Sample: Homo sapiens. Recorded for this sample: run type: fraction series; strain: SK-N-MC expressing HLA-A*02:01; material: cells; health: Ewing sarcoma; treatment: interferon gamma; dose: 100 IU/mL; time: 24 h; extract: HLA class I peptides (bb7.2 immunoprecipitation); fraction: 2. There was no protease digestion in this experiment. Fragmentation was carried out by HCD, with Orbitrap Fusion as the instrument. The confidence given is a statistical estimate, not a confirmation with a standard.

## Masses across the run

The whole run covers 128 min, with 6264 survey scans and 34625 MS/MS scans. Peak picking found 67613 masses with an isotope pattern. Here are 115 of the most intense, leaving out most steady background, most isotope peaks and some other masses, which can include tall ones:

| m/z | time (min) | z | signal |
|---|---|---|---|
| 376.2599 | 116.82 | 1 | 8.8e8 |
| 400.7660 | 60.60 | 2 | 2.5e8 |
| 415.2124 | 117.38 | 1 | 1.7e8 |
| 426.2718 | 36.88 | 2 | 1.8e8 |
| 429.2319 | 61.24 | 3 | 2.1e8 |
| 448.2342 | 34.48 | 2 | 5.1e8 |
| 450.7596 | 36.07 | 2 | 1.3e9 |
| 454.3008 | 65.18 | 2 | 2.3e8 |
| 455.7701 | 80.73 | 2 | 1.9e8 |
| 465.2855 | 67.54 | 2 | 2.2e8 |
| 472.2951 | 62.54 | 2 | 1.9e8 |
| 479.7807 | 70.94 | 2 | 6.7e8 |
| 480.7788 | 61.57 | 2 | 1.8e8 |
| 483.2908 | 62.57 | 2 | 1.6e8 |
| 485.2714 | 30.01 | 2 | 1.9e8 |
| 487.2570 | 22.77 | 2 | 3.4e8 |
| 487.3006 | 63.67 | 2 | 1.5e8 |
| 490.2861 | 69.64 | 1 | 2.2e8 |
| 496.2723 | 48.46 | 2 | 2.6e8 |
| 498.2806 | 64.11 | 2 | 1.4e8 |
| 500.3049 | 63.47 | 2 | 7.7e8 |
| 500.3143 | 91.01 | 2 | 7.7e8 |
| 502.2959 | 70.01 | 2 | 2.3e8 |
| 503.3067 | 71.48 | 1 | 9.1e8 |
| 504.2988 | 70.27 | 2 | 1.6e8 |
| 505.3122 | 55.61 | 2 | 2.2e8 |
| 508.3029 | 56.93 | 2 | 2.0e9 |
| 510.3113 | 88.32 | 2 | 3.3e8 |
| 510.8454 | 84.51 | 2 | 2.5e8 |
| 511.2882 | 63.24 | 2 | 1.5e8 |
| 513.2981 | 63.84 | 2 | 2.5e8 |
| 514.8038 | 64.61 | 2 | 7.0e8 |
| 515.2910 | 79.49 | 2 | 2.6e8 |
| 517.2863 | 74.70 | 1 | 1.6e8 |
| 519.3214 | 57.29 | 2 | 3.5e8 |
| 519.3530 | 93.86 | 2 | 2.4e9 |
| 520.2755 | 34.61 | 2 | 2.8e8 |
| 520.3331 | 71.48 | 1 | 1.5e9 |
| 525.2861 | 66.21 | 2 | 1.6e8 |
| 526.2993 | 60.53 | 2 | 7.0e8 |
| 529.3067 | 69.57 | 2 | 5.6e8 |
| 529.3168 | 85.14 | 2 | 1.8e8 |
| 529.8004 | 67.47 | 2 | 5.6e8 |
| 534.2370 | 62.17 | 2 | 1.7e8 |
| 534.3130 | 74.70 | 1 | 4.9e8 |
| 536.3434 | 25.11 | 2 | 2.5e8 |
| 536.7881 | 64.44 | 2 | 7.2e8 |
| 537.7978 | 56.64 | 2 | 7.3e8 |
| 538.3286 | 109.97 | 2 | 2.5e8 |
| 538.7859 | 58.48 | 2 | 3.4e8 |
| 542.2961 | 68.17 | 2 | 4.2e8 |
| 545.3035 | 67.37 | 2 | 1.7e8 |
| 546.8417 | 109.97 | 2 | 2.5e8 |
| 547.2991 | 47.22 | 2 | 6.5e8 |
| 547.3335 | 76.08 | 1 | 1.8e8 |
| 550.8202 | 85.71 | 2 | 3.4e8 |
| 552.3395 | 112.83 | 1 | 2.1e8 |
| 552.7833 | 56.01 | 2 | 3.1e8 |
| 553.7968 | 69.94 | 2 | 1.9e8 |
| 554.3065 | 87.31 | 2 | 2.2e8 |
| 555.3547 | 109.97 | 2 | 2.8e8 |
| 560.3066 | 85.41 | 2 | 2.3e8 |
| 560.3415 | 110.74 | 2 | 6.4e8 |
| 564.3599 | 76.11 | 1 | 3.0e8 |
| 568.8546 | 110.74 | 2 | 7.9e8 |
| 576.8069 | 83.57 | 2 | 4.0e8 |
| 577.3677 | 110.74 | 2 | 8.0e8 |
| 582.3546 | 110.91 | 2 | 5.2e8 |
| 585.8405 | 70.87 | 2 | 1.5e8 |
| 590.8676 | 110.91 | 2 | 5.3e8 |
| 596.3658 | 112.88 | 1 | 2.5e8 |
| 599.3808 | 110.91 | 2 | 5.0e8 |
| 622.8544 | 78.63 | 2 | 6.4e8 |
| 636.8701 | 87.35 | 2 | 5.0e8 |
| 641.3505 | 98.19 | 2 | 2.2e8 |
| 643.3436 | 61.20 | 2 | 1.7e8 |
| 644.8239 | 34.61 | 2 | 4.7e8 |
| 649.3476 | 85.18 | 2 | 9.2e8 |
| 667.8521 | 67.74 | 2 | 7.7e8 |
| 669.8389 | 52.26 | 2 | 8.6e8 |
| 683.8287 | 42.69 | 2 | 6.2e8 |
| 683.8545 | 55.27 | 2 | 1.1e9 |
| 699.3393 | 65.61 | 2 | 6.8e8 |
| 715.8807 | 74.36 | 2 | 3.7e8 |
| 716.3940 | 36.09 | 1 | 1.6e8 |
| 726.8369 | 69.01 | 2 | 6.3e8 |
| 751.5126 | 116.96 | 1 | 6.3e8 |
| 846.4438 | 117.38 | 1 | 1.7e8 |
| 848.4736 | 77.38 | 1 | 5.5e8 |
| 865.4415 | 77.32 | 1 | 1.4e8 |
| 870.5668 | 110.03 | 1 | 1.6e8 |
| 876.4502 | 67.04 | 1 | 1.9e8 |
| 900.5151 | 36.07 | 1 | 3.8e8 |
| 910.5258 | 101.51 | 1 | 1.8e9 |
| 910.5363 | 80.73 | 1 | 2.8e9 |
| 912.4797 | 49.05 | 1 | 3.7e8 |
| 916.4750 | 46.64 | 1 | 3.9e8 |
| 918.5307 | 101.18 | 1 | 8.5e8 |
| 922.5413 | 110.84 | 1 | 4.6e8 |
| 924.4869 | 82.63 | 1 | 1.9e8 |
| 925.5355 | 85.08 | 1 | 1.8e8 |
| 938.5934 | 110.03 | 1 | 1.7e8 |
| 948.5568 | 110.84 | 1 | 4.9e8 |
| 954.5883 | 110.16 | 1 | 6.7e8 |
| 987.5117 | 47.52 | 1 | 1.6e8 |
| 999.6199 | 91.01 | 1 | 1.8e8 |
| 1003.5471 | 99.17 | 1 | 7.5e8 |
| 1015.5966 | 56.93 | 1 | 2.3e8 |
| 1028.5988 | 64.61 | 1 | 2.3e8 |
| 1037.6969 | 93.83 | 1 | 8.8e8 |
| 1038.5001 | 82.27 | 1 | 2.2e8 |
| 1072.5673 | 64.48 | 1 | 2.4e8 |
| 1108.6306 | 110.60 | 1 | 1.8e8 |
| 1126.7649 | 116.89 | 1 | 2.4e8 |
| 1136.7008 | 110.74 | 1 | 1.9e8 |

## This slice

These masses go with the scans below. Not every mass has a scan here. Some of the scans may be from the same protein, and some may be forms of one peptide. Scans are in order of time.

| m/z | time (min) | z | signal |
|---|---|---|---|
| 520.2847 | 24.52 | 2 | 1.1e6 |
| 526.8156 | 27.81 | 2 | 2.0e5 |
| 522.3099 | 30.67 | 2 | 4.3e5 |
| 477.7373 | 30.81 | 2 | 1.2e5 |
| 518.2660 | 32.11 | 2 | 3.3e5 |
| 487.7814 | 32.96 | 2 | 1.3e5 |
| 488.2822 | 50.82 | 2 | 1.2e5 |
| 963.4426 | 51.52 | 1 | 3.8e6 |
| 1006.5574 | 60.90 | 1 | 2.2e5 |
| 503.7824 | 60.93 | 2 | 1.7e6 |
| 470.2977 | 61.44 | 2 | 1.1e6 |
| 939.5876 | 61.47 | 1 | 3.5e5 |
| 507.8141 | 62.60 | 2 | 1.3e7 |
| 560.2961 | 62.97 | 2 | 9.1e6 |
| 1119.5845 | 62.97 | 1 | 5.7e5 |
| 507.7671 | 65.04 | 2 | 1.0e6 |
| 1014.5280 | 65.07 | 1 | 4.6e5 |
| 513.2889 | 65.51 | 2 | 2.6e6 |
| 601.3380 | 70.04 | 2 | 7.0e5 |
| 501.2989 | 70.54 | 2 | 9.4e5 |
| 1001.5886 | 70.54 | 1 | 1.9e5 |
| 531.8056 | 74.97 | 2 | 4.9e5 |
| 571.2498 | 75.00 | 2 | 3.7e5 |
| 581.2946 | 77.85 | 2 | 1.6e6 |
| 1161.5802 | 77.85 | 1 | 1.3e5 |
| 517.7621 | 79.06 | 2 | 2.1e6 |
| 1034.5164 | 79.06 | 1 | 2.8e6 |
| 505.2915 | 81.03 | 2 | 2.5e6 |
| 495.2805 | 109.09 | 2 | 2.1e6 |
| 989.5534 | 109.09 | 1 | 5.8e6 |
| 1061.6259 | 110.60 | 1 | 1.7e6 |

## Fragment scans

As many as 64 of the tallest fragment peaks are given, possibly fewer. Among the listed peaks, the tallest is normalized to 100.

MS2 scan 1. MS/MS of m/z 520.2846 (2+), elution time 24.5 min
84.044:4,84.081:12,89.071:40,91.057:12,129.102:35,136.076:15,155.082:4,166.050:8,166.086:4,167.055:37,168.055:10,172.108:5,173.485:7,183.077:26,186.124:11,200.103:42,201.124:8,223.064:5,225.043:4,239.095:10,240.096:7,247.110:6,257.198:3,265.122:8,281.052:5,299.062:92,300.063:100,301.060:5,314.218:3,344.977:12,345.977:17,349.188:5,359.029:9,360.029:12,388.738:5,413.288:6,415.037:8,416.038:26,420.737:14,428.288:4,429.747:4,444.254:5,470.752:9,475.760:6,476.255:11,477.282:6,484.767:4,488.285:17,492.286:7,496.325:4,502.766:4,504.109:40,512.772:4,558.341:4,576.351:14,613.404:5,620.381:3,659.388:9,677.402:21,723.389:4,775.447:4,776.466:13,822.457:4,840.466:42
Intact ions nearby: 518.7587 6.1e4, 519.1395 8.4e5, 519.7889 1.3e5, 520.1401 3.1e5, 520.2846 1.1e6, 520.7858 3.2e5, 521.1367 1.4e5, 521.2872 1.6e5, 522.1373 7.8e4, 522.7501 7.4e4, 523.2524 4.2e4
Peak identities: 265.12 [y2]; 492.29 [y4]; 620.38 [y5]; 677.40 [y6]; 840.47 [y7]; 420.74 [y7++]; 484.77 [y8++]; 200.10 [b2]; 775.45 [b7]; 201.12 [y2-CH4SO]; 247.11 [y2-H2O]; 428.29 [y4-CH4SO]; 613.40 [y6-CH4SO]; 776.47 [y7-CH4SO]; 388.74 [y7-CH4SO++]; 476.26 [y8-NH3++]; 183.08 [b2-NH3]; 172.11 [a2]; 488.29 [precursor-CH4SO++]; 314.22 [internal GKK]; 349.19 [internal YGK]; 413.29 [internal GKKV]; 477.28 [internal YGKK]; 84.04 [immonium Q-NH3]; 84.08 [immonium K-NH3]; 136.08 [immonium Y]
Peptide call: AQYGKKVM[+15.9949]V (confident, 99%)
From: Thioredoxin reductase 1, cytoplasmic (TXNRD1, Q16881)

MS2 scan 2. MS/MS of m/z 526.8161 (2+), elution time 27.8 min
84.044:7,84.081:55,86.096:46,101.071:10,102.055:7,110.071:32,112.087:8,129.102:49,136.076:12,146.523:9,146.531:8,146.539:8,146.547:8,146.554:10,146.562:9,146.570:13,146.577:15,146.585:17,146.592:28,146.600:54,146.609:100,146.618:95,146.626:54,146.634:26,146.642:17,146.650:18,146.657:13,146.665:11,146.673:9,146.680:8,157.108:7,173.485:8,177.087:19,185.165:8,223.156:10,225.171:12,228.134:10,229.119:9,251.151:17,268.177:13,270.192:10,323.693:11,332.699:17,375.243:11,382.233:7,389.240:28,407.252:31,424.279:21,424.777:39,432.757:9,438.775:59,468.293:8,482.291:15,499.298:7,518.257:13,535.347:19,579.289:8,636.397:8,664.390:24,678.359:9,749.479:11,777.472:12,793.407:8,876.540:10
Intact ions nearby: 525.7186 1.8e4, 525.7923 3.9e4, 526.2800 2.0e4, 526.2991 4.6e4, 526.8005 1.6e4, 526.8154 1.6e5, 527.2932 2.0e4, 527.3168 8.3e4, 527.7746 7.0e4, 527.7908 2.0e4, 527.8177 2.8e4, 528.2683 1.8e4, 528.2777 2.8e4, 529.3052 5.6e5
Peak identities: 177.09 [y2]; 389.24 [y4]; 323.69 [y6++]; 270.19 [b2]; 407.25 [b3]; 535.35 [b4]; 268.18 [b4++]; 664.39 [b5]; 332.70 [b5++]; 777.47 [b6]; 876.54 [b7]; 438.78 [b7++]; 482.29 [b8++]; 636.40 [a5]; 749.48 [a6]; 84.04 [immonium E-H2O]; 84.08 [immonium K-NH3]; 86.10 [immonium L/I]; 102.06 [immonium E]; 110.07 [immonium H]; 112.09 [immonium R-NH3]
Peptide call: RLHKELVSA (confident, 99%)
From: Oligophrenin-1 (OPHN1, O60890)

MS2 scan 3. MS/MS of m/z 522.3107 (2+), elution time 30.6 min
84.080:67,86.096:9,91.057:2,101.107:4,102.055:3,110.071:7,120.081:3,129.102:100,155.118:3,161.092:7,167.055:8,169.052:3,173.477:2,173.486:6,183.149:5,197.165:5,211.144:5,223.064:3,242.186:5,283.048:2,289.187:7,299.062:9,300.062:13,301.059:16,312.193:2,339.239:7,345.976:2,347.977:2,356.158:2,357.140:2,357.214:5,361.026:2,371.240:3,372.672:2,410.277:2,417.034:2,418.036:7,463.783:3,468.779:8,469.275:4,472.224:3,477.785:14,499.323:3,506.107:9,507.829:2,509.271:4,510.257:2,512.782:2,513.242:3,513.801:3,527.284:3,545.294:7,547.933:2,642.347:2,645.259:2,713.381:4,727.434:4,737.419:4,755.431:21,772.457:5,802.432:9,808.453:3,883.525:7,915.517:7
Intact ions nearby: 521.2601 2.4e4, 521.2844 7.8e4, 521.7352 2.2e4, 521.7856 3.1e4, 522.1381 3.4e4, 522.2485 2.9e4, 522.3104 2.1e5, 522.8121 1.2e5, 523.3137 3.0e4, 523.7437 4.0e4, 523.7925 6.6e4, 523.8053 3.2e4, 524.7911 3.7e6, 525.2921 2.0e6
Peak identities: 161.09 [y2]; 289.19 [y3]; 499.32 [y5]; 802.43 [y8]; 915.52 [y9]; 242.19 [b2]; 357.21 [b3]; 545.29 [b5]; 642.35 [b6]; 755.43 [b7]; 883.53 [b8]; 477.79 [b9++]; 527.28 [b5-H2O]; 737.42 [b7-H2O]; 468.78 [b9-H2O++]; 469.28 [b9-NH3++]; 101.11 [a1]; 727.43 [a7]; 513.80 [precursor-NH3++]; 312.19 [internal TPL]; 339.24 [internal PLK]; 410.28 [internal PLKA]; 84.08 [immonium K-NH3]; 86.10 [immonium L/I]
Peptide call: KLDSTPLKAA (confident, 99%)
From: Katanin p60 ATPase-containing subunit A1 (KATNA1, O75449)

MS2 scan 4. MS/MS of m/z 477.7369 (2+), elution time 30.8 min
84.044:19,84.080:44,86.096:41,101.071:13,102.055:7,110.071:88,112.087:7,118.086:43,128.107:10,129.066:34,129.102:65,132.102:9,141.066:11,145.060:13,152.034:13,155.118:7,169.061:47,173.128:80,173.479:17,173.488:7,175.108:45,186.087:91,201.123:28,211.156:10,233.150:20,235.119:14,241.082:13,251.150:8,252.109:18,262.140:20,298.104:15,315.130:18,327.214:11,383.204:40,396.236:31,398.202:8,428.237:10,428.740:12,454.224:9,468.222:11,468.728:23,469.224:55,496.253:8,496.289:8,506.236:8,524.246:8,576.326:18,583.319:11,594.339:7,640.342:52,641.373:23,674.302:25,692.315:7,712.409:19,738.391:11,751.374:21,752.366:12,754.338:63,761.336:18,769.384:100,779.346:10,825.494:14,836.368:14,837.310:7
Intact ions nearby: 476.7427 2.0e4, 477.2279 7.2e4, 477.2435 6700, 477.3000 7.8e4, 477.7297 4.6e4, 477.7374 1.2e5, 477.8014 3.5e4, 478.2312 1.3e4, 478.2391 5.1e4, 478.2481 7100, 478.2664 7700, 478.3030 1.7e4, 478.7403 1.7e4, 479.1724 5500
Peak identities: 132.10 [y1]; 383.20 [y3]; 496.29 [y4]; 583.32 [y5]; 640.34 [y6]; 769.38 [y7]; 186.09 [b2]; 315.13 [b3]; 751.37 [y7-H2O]; 169.06 [b2-NH3]; 298.10 [b3-NH3]; 468.73 [precursor-H2O++]; 469.22 [precursor-NH3++]; 145.06 [internal GS]; 173.13 [internal SI-CO]; 201.12 [internal SI]; 251.15 [internal IH]; 252.11 [internal HN]; 84.04 [immonium E-H2O]; 86.10 [immonium L/I]; 101.07 [immonium Q]; 102.06 [immonium E]; 110.07 [immonium H]
Peptide call: GQEGSIHNL (confident, 99%)
From: WD repeat and HMG-box DNA-binding protein 1 (WDHD1, O75717)

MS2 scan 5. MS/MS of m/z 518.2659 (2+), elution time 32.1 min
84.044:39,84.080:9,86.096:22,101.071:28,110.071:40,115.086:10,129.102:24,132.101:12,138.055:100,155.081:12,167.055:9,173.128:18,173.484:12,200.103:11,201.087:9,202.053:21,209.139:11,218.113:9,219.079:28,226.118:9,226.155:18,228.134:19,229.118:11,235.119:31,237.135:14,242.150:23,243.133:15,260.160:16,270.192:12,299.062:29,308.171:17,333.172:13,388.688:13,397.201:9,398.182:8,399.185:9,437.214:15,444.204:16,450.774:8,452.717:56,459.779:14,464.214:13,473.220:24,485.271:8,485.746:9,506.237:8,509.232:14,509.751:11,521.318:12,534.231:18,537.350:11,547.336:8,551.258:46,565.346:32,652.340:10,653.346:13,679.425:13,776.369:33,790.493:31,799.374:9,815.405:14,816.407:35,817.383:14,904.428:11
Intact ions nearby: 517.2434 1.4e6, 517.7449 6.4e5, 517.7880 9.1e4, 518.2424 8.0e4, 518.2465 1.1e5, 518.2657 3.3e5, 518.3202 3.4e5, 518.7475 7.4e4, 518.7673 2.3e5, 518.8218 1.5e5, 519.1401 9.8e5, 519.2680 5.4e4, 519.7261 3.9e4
Peak identities: 132.10 [y1]; 260.16 [y2]; 485.27 [y4]; 308.17 [b3]; 437.21 [b4]; 551.26 [b5]; 776.37 [b7]; 388.69 [b7++]; 904.43 [b8]; 452.72 [b8++]; 242.15 [y2-H2O]; 243.13 [y2-NH3]; 534.23 [b5-NH3]; 444.20 [b8-NH3++]; 509.75 [precursor-NH3++]; 84.04 [immonium E-H2O]; 86.10 [immonium L/I]; 101.07 [immonium Q]; 110.07 [immonium H]
Peptide call: GIHENPQQL (confident, 99%)
From: WD repeat and HMG-box DNA-binding protein 1 (WDHD1, O75717)

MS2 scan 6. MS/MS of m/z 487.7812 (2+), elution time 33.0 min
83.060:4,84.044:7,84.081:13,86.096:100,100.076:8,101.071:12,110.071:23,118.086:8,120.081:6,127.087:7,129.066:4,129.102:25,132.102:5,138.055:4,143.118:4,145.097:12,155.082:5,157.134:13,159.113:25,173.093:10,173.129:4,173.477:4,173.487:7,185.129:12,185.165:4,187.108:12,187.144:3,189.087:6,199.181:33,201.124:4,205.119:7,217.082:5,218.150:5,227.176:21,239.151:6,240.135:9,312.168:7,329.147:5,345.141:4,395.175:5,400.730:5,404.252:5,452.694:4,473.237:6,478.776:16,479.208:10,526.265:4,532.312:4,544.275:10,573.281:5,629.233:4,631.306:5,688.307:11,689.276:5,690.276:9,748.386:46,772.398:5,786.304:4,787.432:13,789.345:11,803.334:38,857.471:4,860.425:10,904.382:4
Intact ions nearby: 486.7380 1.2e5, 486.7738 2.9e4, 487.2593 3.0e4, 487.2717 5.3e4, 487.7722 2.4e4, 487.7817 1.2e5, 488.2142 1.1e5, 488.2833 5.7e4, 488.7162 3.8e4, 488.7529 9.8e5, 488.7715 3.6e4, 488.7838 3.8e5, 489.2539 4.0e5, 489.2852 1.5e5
Peak identities: 118.09 [y1]; 205.12 [y2]; 404.25 [y4]; 532.31 [y5]; 748.39 [y7]; 227.18 [b2]; 857.47 [b8]; 100.08 [y1-H2O]; 187.11 [y2-H2O]; 199.18 [a2]; 478.78 [precursor-H2O++]; 345.14 [internal SEQ]; 473.24 [internal SEQK]; 84.04 [immonium E-H2O]; 84.08 [immonium K-NH3]; 86.10 [immonium L/I]; 101.07 [immonium Q]
Peptide call: LLSEQKASV (confident, 98%)
From: RB1-inducible coiled-coil protein 1 (RB1CC1, Q8TDY2)
Likely also present: ATDDFNHGV, charge 2, m/z 488.21; its peaks: 173.09 [b2]; 312.17 [y3]; 573.28 [y5]; 688.31 [y6]; 803.33 [y7]; 904.38 [y8]

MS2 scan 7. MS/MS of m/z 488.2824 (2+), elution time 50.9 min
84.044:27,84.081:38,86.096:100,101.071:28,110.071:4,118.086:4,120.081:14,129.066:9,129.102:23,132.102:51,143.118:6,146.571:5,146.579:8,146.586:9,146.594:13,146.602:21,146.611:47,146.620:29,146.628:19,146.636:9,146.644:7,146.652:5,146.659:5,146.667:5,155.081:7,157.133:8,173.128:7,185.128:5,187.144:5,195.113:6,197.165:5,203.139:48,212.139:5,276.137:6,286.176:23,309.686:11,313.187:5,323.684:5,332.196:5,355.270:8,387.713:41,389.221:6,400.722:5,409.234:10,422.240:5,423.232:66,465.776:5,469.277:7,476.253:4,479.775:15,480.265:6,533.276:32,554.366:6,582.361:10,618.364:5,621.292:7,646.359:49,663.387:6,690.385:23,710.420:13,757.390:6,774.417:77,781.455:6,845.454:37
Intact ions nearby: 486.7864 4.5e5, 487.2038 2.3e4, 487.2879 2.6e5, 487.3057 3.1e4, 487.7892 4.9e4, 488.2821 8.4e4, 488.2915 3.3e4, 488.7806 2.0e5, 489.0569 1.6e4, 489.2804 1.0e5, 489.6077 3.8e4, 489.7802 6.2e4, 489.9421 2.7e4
Peak identities: 132.10 [y1]; 286.18 [y3]; 621.29 [y6]; 355.27 [b3]; 690.39 [b6]; 84.08 [immonium K-NH3]; 86.10 [immonium L/I]
Peptide call: KLISTM[+15.9949]PGI (fairly confident, 85%)
From: Mediator of RNA polymerase II transcription subunit 9 (MED9, Q9NWA0)

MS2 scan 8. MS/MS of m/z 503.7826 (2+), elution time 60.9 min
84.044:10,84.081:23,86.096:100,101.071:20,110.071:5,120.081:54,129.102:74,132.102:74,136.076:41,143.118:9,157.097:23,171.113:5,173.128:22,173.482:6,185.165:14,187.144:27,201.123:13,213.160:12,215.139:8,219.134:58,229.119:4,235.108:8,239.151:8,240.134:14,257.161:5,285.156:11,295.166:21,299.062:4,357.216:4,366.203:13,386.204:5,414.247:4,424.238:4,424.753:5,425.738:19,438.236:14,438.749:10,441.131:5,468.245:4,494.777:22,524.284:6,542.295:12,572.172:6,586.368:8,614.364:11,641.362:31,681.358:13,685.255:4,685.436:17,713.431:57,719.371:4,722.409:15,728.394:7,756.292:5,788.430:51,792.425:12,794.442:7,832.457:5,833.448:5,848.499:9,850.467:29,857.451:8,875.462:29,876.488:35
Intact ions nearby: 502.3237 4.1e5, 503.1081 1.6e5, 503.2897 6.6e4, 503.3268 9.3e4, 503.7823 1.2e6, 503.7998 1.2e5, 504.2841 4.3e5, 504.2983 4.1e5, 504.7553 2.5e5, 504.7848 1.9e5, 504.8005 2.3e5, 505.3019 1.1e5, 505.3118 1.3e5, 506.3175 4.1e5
Peak identities: 132.10 [y1]; 219.13 [y2]; 366.20 [y3]; 722.41 [y6]; 850.47 [y7]; 425.74 [y7++]; 157.10 [b2]; 285.16 [b3]; 542.30 [b5]; 641.36 [b6]; 788.43 [b7]; 875.46 [b8]; 438.24 [b8++]; 201.12 [y2-H2O]; 832.46 [y7-H2O]; 833.45 [y7-NH3]; 524.28 [b5-H2O]; 386.20 [b7-NH3++]; 857.45 [b8-H2O]; 129.10 [a2]; 257.16 [a3]; 494.78 [precursor-H2O++]; 229.12 [internal EV]; 235.11 [internal FS]; 357.22 [internal KEV]; 84.04 [immonium E-H2O]; 84.08 [immonium K-NH3]; 86.10 [immonium L/I]; 101.07 [immonium Q]; 120.08 [immonium F]
Peptide call: GVQKEVFSL (confident, 99%)
From: WD repeat and HMG-box DNA-binding protein 1 (WDHD1, O75717)
Likely also present: GLSRTVVYI, charge 2, m/z 504.30; its peaks: 171.11 [b2]; 295.17 [y2]; 414.25 [b4]; 614.36 [b6]; 713.43 [b7]; 876.49 [b8]

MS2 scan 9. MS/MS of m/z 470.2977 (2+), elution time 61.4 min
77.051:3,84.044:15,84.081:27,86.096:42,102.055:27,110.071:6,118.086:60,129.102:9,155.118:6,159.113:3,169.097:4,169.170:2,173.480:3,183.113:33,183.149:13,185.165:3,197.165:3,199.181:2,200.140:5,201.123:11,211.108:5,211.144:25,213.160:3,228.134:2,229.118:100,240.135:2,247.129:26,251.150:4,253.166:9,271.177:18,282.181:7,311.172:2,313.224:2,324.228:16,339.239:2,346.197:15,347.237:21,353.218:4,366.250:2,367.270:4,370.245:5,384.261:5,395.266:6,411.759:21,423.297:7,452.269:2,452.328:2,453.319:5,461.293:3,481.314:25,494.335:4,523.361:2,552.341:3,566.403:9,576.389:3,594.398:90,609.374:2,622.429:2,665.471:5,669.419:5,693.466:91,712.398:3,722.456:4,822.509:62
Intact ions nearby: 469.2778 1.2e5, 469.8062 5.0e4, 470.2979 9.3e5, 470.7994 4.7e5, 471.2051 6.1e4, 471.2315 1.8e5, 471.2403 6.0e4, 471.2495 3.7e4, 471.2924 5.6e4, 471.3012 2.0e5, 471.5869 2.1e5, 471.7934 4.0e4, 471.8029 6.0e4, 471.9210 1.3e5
Peak identities: 118.09 [y1]; 247.13 [y2]; 346.20 [y3]; 669.42 [y6]; 200.14 [b2]; 271.18 [b3]; 481.31 [b5]; 594.40 [b6]; 693.47 [b7]; 347.24 [b7++]; 822.51 [b8]; 411.76 [b8++]; 229.12 [y2-H2O]; 183.11 [b2-NH3]; 253.17 [b3-H2O]; 576.39 [b6-H2O]; 453.32 [a5]; 566.40 [a6]; 665.47 [a7]; 461.29 [precursor-H2O++]; 169.10 [internal AP]; 183.15 [internal PL-CO]; 185.17 [internal IV-CO]; 211.14 [internal PL]; 213.16 [internal IV]; 240.14 [internal AAP]; 282.18 [internal APL]; 324.23 [internal PLI]; 353.22 [internal AAPL]; 395.27 [internal APLI]; 423.30 [internal PLIV]; 552.34 [internal PLIVE]; 84.04 [immonium E-H2O]; 84.08 [immonium K-NH3]; 86.10 [immonium L/I]; 102.06 [immonium E]
Peptide call: KAAPLIVEV (confident, 99%)
From: Zinc finger protein 592 (ZNF592, Q92610)

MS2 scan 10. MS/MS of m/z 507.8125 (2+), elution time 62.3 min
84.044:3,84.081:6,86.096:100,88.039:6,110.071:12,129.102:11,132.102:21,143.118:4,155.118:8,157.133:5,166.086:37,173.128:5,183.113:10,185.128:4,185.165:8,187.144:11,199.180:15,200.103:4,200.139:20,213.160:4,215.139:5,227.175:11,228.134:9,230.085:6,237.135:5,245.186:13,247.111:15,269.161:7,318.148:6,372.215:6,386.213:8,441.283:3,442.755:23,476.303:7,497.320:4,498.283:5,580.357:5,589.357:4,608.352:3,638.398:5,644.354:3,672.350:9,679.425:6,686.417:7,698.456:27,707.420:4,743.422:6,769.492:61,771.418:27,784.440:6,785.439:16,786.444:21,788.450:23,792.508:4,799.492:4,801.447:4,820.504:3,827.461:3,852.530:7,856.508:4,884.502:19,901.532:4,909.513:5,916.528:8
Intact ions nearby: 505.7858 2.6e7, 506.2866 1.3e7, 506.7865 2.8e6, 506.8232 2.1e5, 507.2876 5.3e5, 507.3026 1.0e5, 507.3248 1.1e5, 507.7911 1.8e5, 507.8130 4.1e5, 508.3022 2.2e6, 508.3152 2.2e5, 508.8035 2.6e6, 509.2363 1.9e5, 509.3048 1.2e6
Peak identities: 132.10 [y1]; 589.36 [y5]; 788.45 [y7]; 901.53 [y8]; 227.18 [b2]; 771.42 [y7-NH3]; 386.21 [y7-NH3++]; 884.50 [y8-NH3]; 442.76 [y8-NH3++]; 199.18 [a2]; 441.28 [internal LAQK]; 84.04 [immonium E-H2O]; 84.08 [immonium K-NH3]; 86.10 [immonium L/I]
Peptide call: ILAQKLSEL (doubtful, 35%); or LLKTIEAGIG (doubtful, 5%)
More than one sequence is compatible with the scan.
From: WD repeat and HMG-box DNA-binding protein 1 (WDHD1, O75717), if the peptide is right
Likely also present: VM[+15.9949]APRTVLL, charge 2, m/z 508.30; its peaks: 245.19 [y2]; 247.11 [b2]; 318.15 [b3]; 672.35 [b6]; 698.46 [y6]; 769.49 [y7]; 916.53 [y8]

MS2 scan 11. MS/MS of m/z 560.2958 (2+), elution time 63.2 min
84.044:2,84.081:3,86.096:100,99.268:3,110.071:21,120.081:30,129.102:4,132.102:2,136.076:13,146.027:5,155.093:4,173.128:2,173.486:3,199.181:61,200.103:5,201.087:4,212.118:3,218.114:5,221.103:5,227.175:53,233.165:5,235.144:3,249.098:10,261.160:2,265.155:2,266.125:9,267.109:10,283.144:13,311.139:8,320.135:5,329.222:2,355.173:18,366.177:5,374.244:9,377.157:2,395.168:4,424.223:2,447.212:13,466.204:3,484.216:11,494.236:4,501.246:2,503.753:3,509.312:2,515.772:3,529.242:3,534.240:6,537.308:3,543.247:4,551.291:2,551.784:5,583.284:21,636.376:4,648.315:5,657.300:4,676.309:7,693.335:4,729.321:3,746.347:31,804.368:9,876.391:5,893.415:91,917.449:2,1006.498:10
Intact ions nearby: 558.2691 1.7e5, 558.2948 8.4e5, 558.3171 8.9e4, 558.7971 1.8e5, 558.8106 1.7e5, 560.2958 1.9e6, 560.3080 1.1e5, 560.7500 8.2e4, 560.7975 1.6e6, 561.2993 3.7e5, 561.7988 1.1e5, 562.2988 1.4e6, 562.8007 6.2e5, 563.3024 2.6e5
Peak identities: 218.11 [y2]; 355.17 [y3]; 484.22 [y4]; 583.28 [y5]; 746.35 [y6]; 893.42 [y7]; 447.21 [y7++]; 1006.50 [y8]; 503.75 [y8++]; 227.18 [b2]; 374.24 [b3]; 537.31 [b4]; 636.38 [b5]; 515.77 [b8++]; 200.10 [y2-H2O]; 201.09 [y2-NH3]; 466.20 [y4-H2O]; 729.32 [y6-NH3]; 876.39 [y7-NH3]; 199.18 [a2]; 509.31 [a4]; 551.29 [precursor-H2O++]; 551.78 [precursor-NH3++]; 233.17 [internal LF-CO]; 249.10 [internal EH-H2O]; 261.16 [internal LF]; 266.13 [internal HQ]; 267.11 [internal EH]; 283.14 [internal FY-CO]; 311.14 [internal FY]; 366.18 [internal VEH]; 377.16 [internal EHQ-H2O]; 395.17 [internal EHQ]; 424.22 [internal LFY]; 494.24 [internal VEHQ]; 529.24 [internal YVEH]; 84.04 [immonium E-H2O]; 86.10 [immonium L/I]; 110.07 [immonium H]; 120.08 [immonium F]; 136.08 [immonium Y]
Peptide call: ILFYVEHQA (confident, 99%)
From: Ubiquitin carboxyl-terminal hydrolase 3 (USP3, Q9Y6I4)

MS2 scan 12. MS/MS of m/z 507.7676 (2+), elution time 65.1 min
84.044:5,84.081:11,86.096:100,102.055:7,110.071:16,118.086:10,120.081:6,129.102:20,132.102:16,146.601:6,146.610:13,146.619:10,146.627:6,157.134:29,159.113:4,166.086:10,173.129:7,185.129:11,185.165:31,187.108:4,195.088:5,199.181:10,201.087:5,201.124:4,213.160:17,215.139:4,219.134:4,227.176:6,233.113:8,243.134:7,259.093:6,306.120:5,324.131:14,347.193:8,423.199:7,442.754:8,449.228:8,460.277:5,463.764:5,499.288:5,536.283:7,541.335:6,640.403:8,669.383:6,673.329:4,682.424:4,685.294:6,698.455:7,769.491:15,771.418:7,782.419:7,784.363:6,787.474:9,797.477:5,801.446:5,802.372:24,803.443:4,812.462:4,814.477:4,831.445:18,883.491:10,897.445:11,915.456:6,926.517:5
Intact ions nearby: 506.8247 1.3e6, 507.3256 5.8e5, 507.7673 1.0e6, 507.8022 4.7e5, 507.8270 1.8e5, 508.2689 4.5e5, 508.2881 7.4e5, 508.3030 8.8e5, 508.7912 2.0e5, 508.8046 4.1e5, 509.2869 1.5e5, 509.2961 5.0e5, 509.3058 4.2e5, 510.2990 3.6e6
Peak identities: 118.09 [y1]; 233.11 [y2]; 673.33 [y6]; 802.37 [y7]; 915.46 [y8]; 213.16 [b2]; 536.28 [b5]; 782.42 [b7]; 897.45 [b8]; 449.23 [b8++]; 784.36 [y7-H2O]; 185.17 [a2]; 195.09 [internal GH]; 215.14 [internal LE-CO]; 243.13 [internal LE]; 306.12 [internal EGH-H2O]; 324.13 [internal EGH]; 423.20 [internal EGHV]; 84.04 [immonium E-H2O]; 86.10 [immonium L/I]; 102.06 [immonium E]; 110.07 [immonium H]; 120.08 [immonium F]
Peptide call: VLEGHVFDV (confident, 99%)
From: Proteasomal ATPase-associated factor 1 (PAAF1, Q9BRP4)
Likely also present: AIEELLKEA, charge 2, m/z 508.29; its peaks: 185.13 [b2]; 347.19 [y3]; 460.28 [y4]; 669.38 [b6]; 797.48 [b7]; 831.45 [y7]; 926.52 [b8]

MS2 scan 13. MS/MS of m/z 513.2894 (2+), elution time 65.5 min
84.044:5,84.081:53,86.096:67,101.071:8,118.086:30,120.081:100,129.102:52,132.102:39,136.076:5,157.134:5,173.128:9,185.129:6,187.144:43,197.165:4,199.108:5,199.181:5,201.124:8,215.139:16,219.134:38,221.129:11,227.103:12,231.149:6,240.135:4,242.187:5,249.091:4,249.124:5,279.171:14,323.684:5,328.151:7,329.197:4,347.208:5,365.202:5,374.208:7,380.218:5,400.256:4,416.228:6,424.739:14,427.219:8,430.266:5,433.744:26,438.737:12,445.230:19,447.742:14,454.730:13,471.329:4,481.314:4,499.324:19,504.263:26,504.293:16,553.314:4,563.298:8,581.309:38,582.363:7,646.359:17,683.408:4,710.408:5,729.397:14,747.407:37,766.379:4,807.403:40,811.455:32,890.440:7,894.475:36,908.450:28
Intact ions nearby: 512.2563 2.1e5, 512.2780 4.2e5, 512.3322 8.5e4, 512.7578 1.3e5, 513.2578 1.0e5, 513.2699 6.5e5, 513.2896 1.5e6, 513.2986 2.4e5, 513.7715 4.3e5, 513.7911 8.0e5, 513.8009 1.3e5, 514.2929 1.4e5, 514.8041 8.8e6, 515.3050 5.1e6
Peak identities: 132.10 [y1]; 279.17 [y2]; 380.22 [y3]; 242.19 [b2]; 400.26 [b4]; 499.32 [b5]; 646.36 [b6]; 323.68 [b6++]; 747.41 [b7]; 374.21 [b7++]; 894.48 [b8]; 447.74 [b8++]; 766.38 [y7-H2O]; 481.31 [b5-H2O]; 582.36 [b6-CH4SO]; 683.41 [b7-CH4SO]; 729.40 [b7-H2O]; 365.20 [b7-H2O++]; 438.74 [b8-H2O++]; 471.33 [a5]; 84.08 [immonium K-NH3]; 86.10 [immonium L/I]; 120.08 [immonium F]
Peptide call: KIGTVM[+15.9949]TFL (confident, 99%)
From: D-dopachrome decarboxylase (DDT, P30046)
Likely also present: KAFSFPETV, charge 2, m/z 513.27; its peaks: 118.09 [y1]; 219.13 [y2]; 347.21 [b3]; 445.23 [y4]; 581.31 [b5]; 807.40 [b7]; 908.45 [b8]

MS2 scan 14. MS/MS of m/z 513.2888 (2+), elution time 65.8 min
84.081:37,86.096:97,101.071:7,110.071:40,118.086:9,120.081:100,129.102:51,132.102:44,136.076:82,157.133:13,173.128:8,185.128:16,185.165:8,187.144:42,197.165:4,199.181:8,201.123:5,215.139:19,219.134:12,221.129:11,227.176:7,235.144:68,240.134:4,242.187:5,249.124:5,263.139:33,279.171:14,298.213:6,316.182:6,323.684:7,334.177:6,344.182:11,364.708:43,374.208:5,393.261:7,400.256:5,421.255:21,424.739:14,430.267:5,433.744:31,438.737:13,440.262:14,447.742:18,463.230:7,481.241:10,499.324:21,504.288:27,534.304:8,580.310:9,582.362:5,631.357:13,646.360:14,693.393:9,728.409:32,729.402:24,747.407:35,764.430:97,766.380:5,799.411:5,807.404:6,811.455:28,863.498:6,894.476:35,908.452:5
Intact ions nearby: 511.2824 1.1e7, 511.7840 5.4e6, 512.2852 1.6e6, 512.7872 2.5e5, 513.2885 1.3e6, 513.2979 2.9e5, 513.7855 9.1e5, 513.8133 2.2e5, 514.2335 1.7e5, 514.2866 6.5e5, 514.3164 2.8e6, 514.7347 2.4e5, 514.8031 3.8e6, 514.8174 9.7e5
Same precursor as scan 13 and at about the same time. Recurring here: that scan's b6, b6++, b7, b7++, b8, b8++, y1 and y2.
Peak identities: 132.10 [y1]; 279.17 [y2]; 242.19 [b2]; 400.26 [b4]; 499.32 [b5]; 646.36 [b6]; 323.68 [b6++]; 747.41 [b7]; 374.21 [b7++]; 894.48 [b8]; 447.74 [b8++]; 766.38 [y7-H2O]; 582.36 [b6-CH4SO]; 729.40 [b7-H2O]; 438.74 [b8-H2O++]; 504.29 [precursor-H2O++]; 84.08 [immonium K-NH3]; 86.10 [immonium L/I]; 120.08 [immonium F]
Peptide call: KIGTVM[+15.9949]TFL (confident, 99%)
From: D-dopachrome decarboxylase (DDT, P30046)
Likely also present: YVALVHPDL, charge 2, m/z 513.79; its peaks: 263.14 [b2]; 334.18 [b3]; 344.18 [y3]; 481.24 [y4]; 580.31 [y5]; 693.39 [y6]; 764.43 [y7]; 863.50 [y8]

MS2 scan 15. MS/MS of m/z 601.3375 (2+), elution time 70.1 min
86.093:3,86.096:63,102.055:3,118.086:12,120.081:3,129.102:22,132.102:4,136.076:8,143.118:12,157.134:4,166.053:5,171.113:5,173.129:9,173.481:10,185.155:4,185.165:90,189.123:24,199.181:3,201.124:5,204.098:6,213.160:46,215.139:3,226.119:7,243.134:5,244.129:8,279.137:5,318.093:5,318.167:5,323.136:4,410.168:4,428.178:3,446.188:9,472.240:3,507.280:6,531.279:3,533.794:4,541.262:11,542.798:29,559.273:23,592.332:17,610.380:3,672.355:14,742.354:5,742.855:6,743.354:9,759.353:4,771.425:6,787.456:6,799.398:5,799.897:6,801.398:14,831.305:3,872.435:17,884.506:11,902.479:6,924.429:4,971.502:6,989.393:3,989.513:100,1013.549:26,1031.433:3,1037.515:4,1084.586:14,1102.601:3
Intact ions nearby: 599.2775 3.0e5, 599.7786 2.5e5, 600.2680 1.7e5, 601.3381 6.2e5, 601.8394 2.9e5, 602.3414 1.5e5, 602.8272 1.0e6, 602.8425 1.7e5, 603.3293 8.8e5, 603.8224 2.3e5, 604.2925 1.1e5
Peak identities: 118.09 [y1]; 189.12 [y2]; 318.17 [y3]; 787.46 [y7]; 902.48 [y8]; 989.51 [y9]; 1102.60 [y10]; 213.16 [b2]; 771.43 [b7]; 884.51 [b8]; 1013.55 [b9]; 507.28 [b9++]; 1084.59 [b10]; 542.80 [b10++]; 171.11 [y2-H2O]; 971.50 [y9-H2O]; 533.79 [b10-H2O++]; 185.17 [a2]; 592.33 [precursor-H2O++]; 173.13 [internal IS-CO]; 201.12 [internal IS]; 215.14 [internal LE-CO]; 243.13 [internal LE]; 244.13 [internal DK]; 318.09 [internal SDD]; 446.19 [internal SDDK]; 472.24 [internal DDKI]; 86.10 [immonium L/I]; 102.06 [immonium E]
Peptide call: VISDDKILEAV (confident, 99%)
From: Protein TASOR 2 (TASOR2, Q5VWN6)

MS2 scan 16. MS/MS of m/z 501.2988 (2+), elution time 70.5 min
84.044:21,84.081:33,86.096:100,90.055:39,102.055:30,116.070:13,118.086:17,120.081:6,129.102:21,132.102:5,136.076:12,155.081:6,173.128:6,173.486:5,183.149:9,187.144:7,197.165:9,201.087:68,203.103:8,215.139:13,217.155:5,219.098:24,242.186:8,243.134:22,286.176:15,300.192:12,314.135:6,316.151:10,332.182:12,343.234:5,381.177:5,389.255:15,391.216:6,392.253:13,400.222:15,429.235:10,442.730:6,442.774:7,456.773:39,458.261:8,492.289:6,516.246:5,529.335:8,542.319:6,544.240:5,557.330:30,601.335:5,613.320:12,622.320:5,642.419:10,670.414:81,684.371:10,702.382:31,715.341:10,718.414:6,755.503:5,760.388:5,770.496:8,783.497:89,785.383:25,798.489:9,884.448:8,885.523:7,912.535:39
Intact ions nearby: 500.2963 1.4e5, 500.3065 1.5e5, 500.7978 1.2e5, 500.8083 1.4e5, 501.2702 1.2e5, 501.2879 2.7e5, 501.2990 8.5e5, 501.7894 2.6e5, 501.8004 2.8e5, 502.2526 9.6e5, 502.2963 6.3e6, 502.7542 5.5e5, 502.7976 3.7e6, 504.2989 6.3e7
Peak identities: 90.06 [y1]; 219.10 [y2]; 332.18 [y3]; 242.19 [b2]; 343.23 [b3]; 458.26 [b4]; 557.33 [b5]; 670.41 [b6]; 783.50 [b7]; 392.25 [b7++]; 912.54 [b8]; 456.77 [b8++]; 201.09 [y2-H2O]; 529.34 [a5]; 642.42 [a6]; 755.50 [a7]; 492.29 [precursor-H2O++]; 187.14 [internal LT-CO]; 215.14 [internal LT]; 243.13 [internal LE]; 316.15 [internal TDV]; 429.24 [internal LTDV]; 84.04 [immonium E-H2O]; 84.08 [immonium K-NH3]; 86.10 [immonium L/I]; 102.06 [immonium E]
Peptide call: KLTDVILEA (confident, 99%)
From: Inositol-tetrakisphosphate 1-kinase (ITPK1, Q13572)
Likely also present: KLFPDTPLA, charge 2, m/z 501.29; its peaks: 300.19 [y3]; 389.26 [b3]; 601.34 [b5]; 613.32 [y6]; 702.38 [b6]; 760.39 [y7]

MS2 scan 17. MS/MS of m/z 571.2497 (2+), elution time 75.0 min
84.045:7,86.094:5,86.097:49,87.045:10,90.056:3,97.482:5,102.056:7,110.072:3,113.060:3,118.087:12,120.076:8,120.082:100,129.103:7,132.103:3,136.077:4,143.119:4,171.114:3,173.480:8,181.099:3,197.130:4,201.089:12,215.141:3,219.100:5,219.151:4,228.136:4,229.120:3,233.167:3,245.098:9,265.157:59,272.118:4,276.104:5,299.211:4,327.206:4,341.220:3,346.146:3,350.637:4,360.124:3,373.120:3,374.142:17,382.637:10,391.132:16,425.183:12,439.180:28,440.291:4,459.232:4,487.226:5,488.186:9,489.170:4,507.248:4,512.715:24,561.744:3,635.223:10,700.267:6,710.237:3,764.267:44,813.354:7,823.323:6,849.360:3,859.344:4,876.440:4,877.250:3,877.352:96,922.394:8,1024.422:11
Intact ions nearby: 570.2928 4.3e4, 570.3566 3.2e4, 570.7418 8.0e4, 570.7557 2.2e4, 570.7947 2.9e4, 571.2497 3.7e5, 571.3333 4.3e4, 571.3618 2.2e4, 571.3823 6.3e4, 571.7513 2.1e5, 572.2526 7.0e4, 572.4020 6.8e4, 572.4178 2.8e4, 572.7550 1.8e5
Peak identities: nothing assigned
Peptide call: no peptide assigned

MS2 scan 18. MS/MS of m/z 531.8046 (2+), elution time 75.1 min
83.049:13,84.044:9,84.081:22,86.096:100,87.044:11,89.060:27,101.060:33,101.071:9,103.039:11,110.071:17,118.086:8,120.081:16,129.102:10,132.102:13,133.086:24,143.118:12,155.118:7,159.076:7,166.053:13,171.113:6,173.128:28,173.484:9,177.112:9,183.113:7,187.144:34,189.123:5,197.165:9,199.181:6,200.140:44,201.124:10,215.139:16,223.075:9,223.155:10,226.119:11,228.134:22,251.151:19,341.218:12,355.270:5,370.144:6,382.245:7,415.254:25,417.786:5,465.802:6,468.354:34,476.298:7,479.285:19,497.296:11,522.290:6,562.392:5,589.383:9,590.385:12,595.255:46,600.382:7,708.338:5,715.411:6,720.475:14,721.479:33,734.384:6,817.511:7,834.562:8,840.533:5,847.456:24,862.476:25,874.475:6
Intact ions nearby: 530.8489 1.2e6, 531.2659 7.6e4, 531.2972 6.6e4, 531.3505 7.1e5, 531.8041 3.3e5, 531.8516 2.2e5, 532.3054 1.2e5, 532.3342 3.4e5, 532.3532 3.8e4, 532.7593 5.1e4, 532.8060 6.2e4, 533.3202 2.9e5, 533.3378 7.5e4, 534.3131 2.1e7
Peak identities: 166.05 [y1]; 223.08 [y2]; 370.14 [y3]; 595.26 [y5]; 708.34 [y6]; 355.27 [b3]; 468.35 [b4]; 840.53 [b7]; 159.08 [y2-CH4SO]; 84.04 [immonium Q-NH3]; 84.08 [immonium K-NH3]; 86.10 [immonium L/I]; 101.07 [immonium Q]; 120.08 [immonium F]
Peptide call: KLLLPQFGM[+15.9949] (confident, 99%)
From: Ecto-ADP-ribosyltransferase 3 (ART3, Q13508)

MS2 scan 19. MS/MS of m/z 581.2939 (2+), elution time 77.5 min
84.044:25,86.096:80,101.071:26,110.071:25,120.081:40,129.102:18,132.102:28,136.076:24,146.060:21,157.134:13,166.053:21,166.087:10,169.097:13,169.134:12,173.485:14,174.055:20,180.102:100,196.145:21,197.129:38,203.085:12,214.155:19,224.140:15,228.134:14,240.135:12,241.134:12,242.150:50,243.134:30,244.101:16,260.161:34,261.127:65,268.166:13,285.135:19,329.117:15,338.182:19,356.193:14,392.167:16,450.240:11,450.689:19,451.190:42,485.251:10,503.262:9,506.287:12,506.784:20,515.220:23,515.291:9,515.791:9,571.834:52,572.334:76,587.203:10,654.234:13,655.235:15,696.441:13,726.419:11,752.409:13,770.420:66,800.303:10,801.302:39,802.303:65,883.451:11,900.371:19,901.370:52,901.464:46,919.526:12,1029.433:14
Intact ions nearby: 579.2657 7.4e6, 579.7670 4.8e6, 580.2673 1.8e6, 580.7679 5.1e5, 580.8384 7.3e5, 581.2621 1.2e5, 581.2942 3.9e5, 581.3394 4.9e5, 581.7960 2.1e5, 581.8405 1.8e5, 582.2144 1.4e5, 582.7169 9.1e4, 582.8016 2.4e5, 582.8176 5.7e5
Peak identities: 356.19 [y3]; 503.26 [y4]; 770.42 [y7]; 901.46 [y8]; 261.13 [b2]; 392.17 [b3]; 338.18 [y3-H2O]; 485.25 [y4-H2O]; 752.41 [y7-H2O]; 883.45 [y8-H2O]; 197.13 [b2-CH4SO]; 268.17 [internal PAV]; 86.10 [immonium L/I]; 110.07 [immonium H]; 120.08 [immonium F]
Peptide call: LM[+15.9949]MPAVFHTV (fairly confident, 90%)
From: RB1-inducible coiled-coil protein 1 (RB1CC1, Q8TDY2)

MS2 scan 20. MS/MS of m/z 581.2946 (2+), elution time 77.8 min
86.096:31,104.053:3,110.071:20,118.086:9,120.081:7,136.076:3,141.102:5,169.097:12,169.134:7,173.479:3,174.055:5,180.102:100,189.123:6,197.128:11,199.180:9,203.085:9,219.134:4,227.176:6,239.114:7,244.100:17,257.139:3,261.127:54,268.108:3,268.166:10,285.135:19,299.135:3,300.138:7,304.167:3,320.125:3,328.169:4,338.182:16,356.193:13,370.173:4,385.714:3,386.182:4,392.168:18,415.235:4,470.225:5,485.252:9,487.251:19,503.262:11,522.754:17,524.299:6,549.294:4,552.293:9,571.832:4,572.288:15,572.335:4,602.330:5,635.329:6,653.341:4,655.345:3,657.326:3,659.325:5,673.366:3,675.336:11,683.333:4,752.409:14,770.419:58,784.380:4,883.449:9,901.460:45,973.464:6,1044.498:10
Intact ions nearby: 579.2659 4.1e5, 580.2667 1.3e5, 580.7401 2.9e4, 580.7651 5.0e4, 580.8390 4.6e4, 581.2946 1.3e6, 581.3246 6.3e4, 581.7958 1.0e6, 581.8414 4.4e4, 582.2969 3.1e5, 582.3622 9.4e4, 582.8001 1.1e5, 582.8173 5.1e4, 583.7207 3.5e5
The same precursor as scan 19 and at about the same time. The peaks in common include scan 19's b2, b3, y3, y4, y7 and y8.
Peak identities: 118.09 [y1]; 219.13 [y2]; 356.19 [y3]; 503.26 [y4]; 602.33 [y5]; 673.37 [y6]; 770.42 [y7]; 385.71 [y7++]; 901.46 [y8]; 261.13 [b2]; 392.17 [b3]; 659.33 [b6]; 1044.50 [b9]; 522.75 [b9++]; 338.18 [y3-H2O]; 485.25 [y4-H2O]; 752.41 [y7-H2O]; 883.45 [y8-H2O]; 197.13 [b2-CH4SO]; 328.17 [b3-CH4SO]; 549.29 [precursor-CH4SO++]; 572.29 [precursor-H2O++]; 141.10 [internal PA-CO]; 169.10 [internal PA]; 239.11 [internal HT]; 257.14 [internal FH-CO]; 268.17 [internal PAV]; 285.14 [internal FH]; 300.14 [internal MPA]; 386.18 [internal FHT]; 415.24 [internal PAVF]; 552.29 [internal PAVFH]; 653.34 [internal PAVFHT]; 86.10 [immonium L/I]; 104.05 [immonium M]; 110.07 [immonium H]; 120.08 [immonium F]
Peptide call: LM[+15.9949]MPAVFHTV (confident, 99%)
From: RB1-inducible coiled-coil protein 1 (RB1CC1, Q8TDY2)

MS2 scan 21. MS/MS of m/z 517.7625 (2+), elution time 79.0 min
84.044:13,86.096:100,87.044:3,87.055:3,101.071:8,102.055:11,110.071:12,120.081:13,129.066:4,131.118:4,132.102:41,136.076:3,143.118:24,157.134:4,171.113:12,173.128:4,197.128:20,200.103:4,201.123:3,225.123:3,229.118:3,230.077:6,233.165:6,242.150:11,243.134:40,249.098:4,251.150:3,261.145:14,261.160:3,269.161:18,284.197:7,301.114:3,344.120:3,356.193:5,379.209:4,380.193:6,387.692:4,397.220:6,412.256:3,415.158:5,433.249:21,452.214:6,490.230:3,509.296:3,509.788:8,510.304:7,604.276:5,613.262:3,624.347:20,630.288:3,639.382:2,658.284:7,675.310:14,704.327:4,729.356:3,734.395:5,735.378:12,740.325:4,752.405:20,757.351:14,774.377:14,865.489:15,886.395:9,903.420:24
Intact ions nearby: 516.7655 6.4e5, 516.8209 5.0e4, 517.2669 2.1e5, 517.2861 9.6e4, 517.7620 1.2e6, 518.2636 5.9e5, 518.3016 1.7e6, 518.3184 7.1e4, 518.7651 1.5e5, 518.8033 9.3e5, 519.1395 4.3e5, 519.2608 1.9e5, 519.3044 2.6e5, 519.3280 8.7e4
Peak identities: 132.10 [y1]; 261.15 [y2]; 261.16 [b2]; 490.23 [b4]; 604.28 [b5]; 675.31 [b6]; 774.38 [b7]; 903.42 [b8]; 243.13 [y2-H2O]; 658.28 [b6-NH3]; 757.35 [b7-NH3]; 886.40 [b8-NH3]; 233.17 [a2]; 201.12 [internal VE-CO]; 229.12 [internal VE]; 230.08 [internal ND]; 301.11 [internal DNA]; 344.12 [internal NDN]; 415.16 [internal NDNA]; 84.04 [immonium E-H2O]; 86.10 [immonium L/I]; 87.06 [immonium N]; 102.06 [immonium E]; 120.08 [immonium F]
Peptide call: FLNDNAVEI (confident, 99%)
From: WD repeat and HMG-box DNA-binding protein 1 (WDHD1, O75717)
Likely also present: GLLQNLQHL, charge 2, m/z 518.30; its peaks: 171.11 [b2]; 269.16 [y2]; 284.20 [b3]; 397.22 [y3]; 412.26 [b4]; 510.30 [y4]; 624.35 [y5]; 639.38 [b6]; 752.41 [y6]; 865.49 [y7]

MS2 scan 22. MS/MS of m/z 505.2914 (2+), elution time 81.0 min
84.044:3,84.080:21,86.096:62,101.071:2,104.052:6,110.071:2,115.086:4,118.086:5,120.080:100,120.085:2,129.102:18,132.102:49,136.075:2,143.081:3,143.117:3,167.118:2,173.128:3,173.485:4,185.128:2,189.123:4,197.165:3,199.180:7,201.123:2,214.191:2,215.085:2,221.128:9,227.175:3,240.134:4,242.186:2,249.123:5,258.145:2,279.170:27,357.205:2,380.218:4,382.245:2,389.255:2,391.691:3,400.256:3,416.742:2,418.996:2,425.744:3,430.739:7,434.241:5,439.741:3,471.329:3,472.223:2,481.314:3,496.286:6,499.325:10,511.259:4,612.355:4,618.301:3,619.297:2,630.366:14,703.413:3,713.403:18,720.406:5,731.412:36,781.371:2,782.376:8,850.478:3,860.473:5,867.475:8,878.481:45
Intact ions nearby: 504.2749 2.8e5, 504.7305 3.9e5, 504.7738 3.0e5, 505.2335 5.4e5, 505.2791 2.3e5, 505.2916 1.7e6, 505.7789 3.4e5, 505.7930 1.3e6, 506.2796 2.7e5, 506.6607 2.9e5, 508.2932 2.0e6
Relative to scan 14, the neutral mass is about 15.99 Da lighter. The peaks in common include that scan's b2, b4, b5, y1 and y2. Shifted by that mass, divided by the ion's charge: scan 14's b6 to 630.37, b7 to 731.41, b8 to 878.48, b8++ to 439.74.
Peak identities: 132.10 [y1]; 279.17 [y2]; 380.22 [y3]; 511.26 [y4]; 242.19 [b2]; 400.26 [b4]; 499.33 [b5]; 630.37 [b6]; 731.41 [b7]; 878.48 [b8]; 439.74 [b8++]; 382.25 [b4-H2O]; 481.31 [b5-H2O]; 612.36 [b6-H2O]; 713.40 [b7-H2O]; 357.21 [b7-H2O++]; 860.47 [b8-H2O]; 430.74 [b8-H2O++]; 214.19 [a2]; 471.33 [a5]; 703.41 [a7]; 496.29 [precursor-H2O++]; 173.13 [internal TV-CO]; 201.12 [internal TV]; 221.13 [internal TF-CO]; 240.13 [internal GTV-H2O]; 249.12 [internal TF]; 258.15 [internal GTV]; 84.08 [immonium K-NH3]; 86.10 [immonium L/I]; 104.05 [immonium M]; 120.08 [immonium F]
Peptide call: KIGTVMTFL (confident, 99%)
From: D-dopachrome decarboxylase (DDT, P30046)

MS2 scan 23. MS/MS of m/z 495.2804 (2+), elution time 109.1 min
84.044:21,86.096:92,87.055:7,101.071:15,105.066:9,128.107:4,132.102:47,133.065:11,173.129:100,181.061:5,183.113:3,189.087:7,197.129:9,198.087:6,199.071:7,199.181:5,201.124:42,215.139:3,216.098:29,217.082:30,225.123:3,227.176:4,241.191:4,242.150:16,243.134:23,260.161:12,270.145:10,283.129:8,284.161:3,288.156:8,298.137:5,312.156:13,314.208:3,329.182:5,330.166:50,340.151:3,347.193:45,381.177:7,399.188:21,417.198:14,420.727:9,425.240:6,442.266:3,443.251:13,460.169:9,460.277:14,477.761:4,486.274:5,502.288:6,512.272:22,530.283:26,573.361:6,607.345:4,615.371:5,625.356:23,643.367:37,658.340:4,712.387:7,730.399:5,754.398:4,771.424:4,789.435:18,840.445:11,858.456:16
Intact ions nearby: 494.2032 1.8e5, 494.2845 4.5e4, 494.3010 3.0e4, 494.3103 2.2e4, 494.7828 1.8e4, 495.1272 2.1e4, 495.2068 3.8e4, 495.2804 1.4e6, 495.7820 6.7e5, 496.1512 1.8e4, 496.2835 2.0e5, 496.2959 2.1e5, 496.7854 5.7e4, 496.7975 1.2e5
Peak identities: 132.10 [y1]; 260.16 [y2]; 347.19 [y3]; 460.28 [y4]; 573.36 [y5]; 789.44 [y7]; 201.12 [b2]; 288.16 [b3]; 417.20 [b4]; 530.28 [b5]; 643.37 [b6]; 730.40 [b7]; 858.46 [b8]; 242.15 [y2-H2O]; 243.13 [y2-NH3]; 329.18 [y3-H2O]; 330.17 [y3-NH3]; 442.27 [y4-H2O]; 443.25 [y4-NH3]; 771.42 [y7-H2O]; 183.11 [b2-H2O]; 270.15 [b3-H2O]; 399.19 [b4-H2O]; 512.27 [b5-H2O]; 625.36 [b6-H2O]; 712.39 [b7-H2O]; 840.45 [b8-H2O]; 173.13 [a2]; 502.29 [a5]; 615.37 [a6]; 486.27 [precursor-H2O++]; 189.09 [internal SE-CO]; 198.09 [internal SQ-H2O]; 199.07 [internal SE-H2O]; 199.18 [internal LL-CO]; 216.10 [internal SQ]; 217.08 [internal SE]; 227.18 [internal LL]; 314.21 [internal LLS]; 84.04 [immonium E-H2O]; 86.10 [immonium L/I]; 101.07 [immonium Q]
Peptide call: SLSELLSQL (confident, 99%)
From: Receptor-interacting serine/threonine-protein kinase 4 (RIPK4, P57078)

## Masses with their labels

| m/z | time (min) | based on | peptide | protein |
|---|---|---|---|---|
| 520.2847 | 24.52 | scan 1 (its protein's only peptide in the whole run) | AQYGKKVM[+15.9949]V | TXNRD1 (rests on one peptide) |
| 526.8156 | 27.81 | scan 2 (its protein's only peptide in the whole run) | RLHKELVSA | OPHN1 (rests on one peptide) |
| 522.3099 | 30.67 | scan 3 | KLDSTPLKAA | KATNA1 |
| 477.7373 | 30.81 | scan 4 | GQEGSIHNL | WDHD1 |
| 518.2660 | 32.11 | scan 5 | GIHENPQQL | WDHD1 |
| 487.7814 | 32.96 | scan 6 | LLSEQKASV | RB1CC1 |
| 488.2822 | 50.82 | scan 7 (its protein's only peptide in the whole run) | KLISTM[+15.9949]PGI | MED9 (rests on one peptide) |
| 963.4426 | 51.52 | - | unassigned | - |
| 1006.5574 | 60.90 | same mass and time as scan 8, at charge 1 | GVQKEVFSL | WDHD1 |
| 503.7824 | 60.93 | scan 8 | GVQKEVFSL | WDHD1 |
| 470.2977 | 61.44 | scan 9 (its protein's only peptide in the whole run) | KAAPLIVEV | ZNF592 (rests on one peptide) |
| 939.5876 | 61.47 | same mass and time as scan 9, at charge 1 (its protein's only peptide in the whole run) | KAAPLIVEV | ZNF592 (rests on one peptide) |
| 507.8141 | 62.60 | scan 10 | ILAQKLSEL (only a guess) | WDHD1, if the peptide is right |
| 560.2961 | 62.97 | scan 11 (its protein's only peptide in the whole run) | ILFYVEHQA | USP3 (rests on one peptide) |
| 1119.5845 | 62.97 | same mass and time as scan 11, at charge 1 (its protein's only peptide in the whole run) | ILFYVEHQA | USP3 (rests on one peptide) |
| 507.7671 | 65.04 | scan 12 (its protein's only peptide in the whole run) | VLEGHVFDV | PAAF1 (rests on one peptide) |
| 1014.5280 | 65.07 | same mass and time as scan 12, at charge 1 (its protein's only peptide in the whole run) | VLEGHVFDV | PAAF1 (rests on one peptide) |
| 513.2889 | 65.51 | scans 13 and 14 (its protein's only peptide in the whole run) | KIGTVM[+15.9949]TFL | DDT (rests on one peptide) |
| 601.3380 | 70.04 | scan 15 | VISDDKILEAV | TASOR2 |
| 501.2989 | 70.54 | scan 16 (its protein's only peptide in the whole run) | KLTDVILEA | ITPK1 (rests on one peptide) |
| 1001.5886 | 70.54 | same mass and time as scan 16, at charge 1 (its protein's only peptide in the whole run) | KLTDVILEA | ITPK1 (rests on one peptide) |
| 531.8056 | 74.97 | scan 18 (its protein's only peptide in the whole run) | KLLLPQFGM[+15.9949] | ART3 (rests on one peptide) |
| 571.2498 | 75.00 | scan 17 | unassigned | - |
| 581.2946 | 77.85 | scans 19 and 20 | LM[+15.9949]MPAVFHTV | RB1CC1 |
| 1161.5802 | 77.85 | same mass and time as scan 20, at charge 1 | LM[+15.9949]MPAVFHTV | RB1CC1 |
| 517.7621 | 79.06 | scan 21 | FLNDNAVEI | WDHD1 |
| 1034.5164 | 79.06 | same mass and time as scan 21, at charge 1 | FLNDNAVEI | WDHD1 |
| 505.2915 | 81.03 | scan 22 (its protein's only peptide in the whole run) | KIGTVMTFL | DDT (rests on one peptide) |
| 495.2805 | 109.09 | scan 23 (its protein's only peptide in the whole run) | SLSELLSQL | RIPK4 (rests on one peptide) |
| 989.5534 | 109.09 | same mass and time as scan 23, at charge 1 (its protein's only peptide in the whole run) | SLSELLSQL | RIPK4 (rests on one peptide) |
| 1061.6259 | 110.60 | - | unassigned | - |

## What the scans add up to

- Scans 4, 5, 8 and 21: 4 peptides of WD repeat and HMG-box DNA-binding protein 1 (WDHD1, O75717). These scans cover residues 338-346, 403-411, 561-569 and 679-687 of its 1129 residues. Scan 10 may belong here too.
- Scans 6, 19 and 20: 2 peptides of RB1-inducible coiled-coil protein 1 (RB1CC1, Q8TDY2). These scans cover residues 106-115 and 635-643 of its 1594 residues.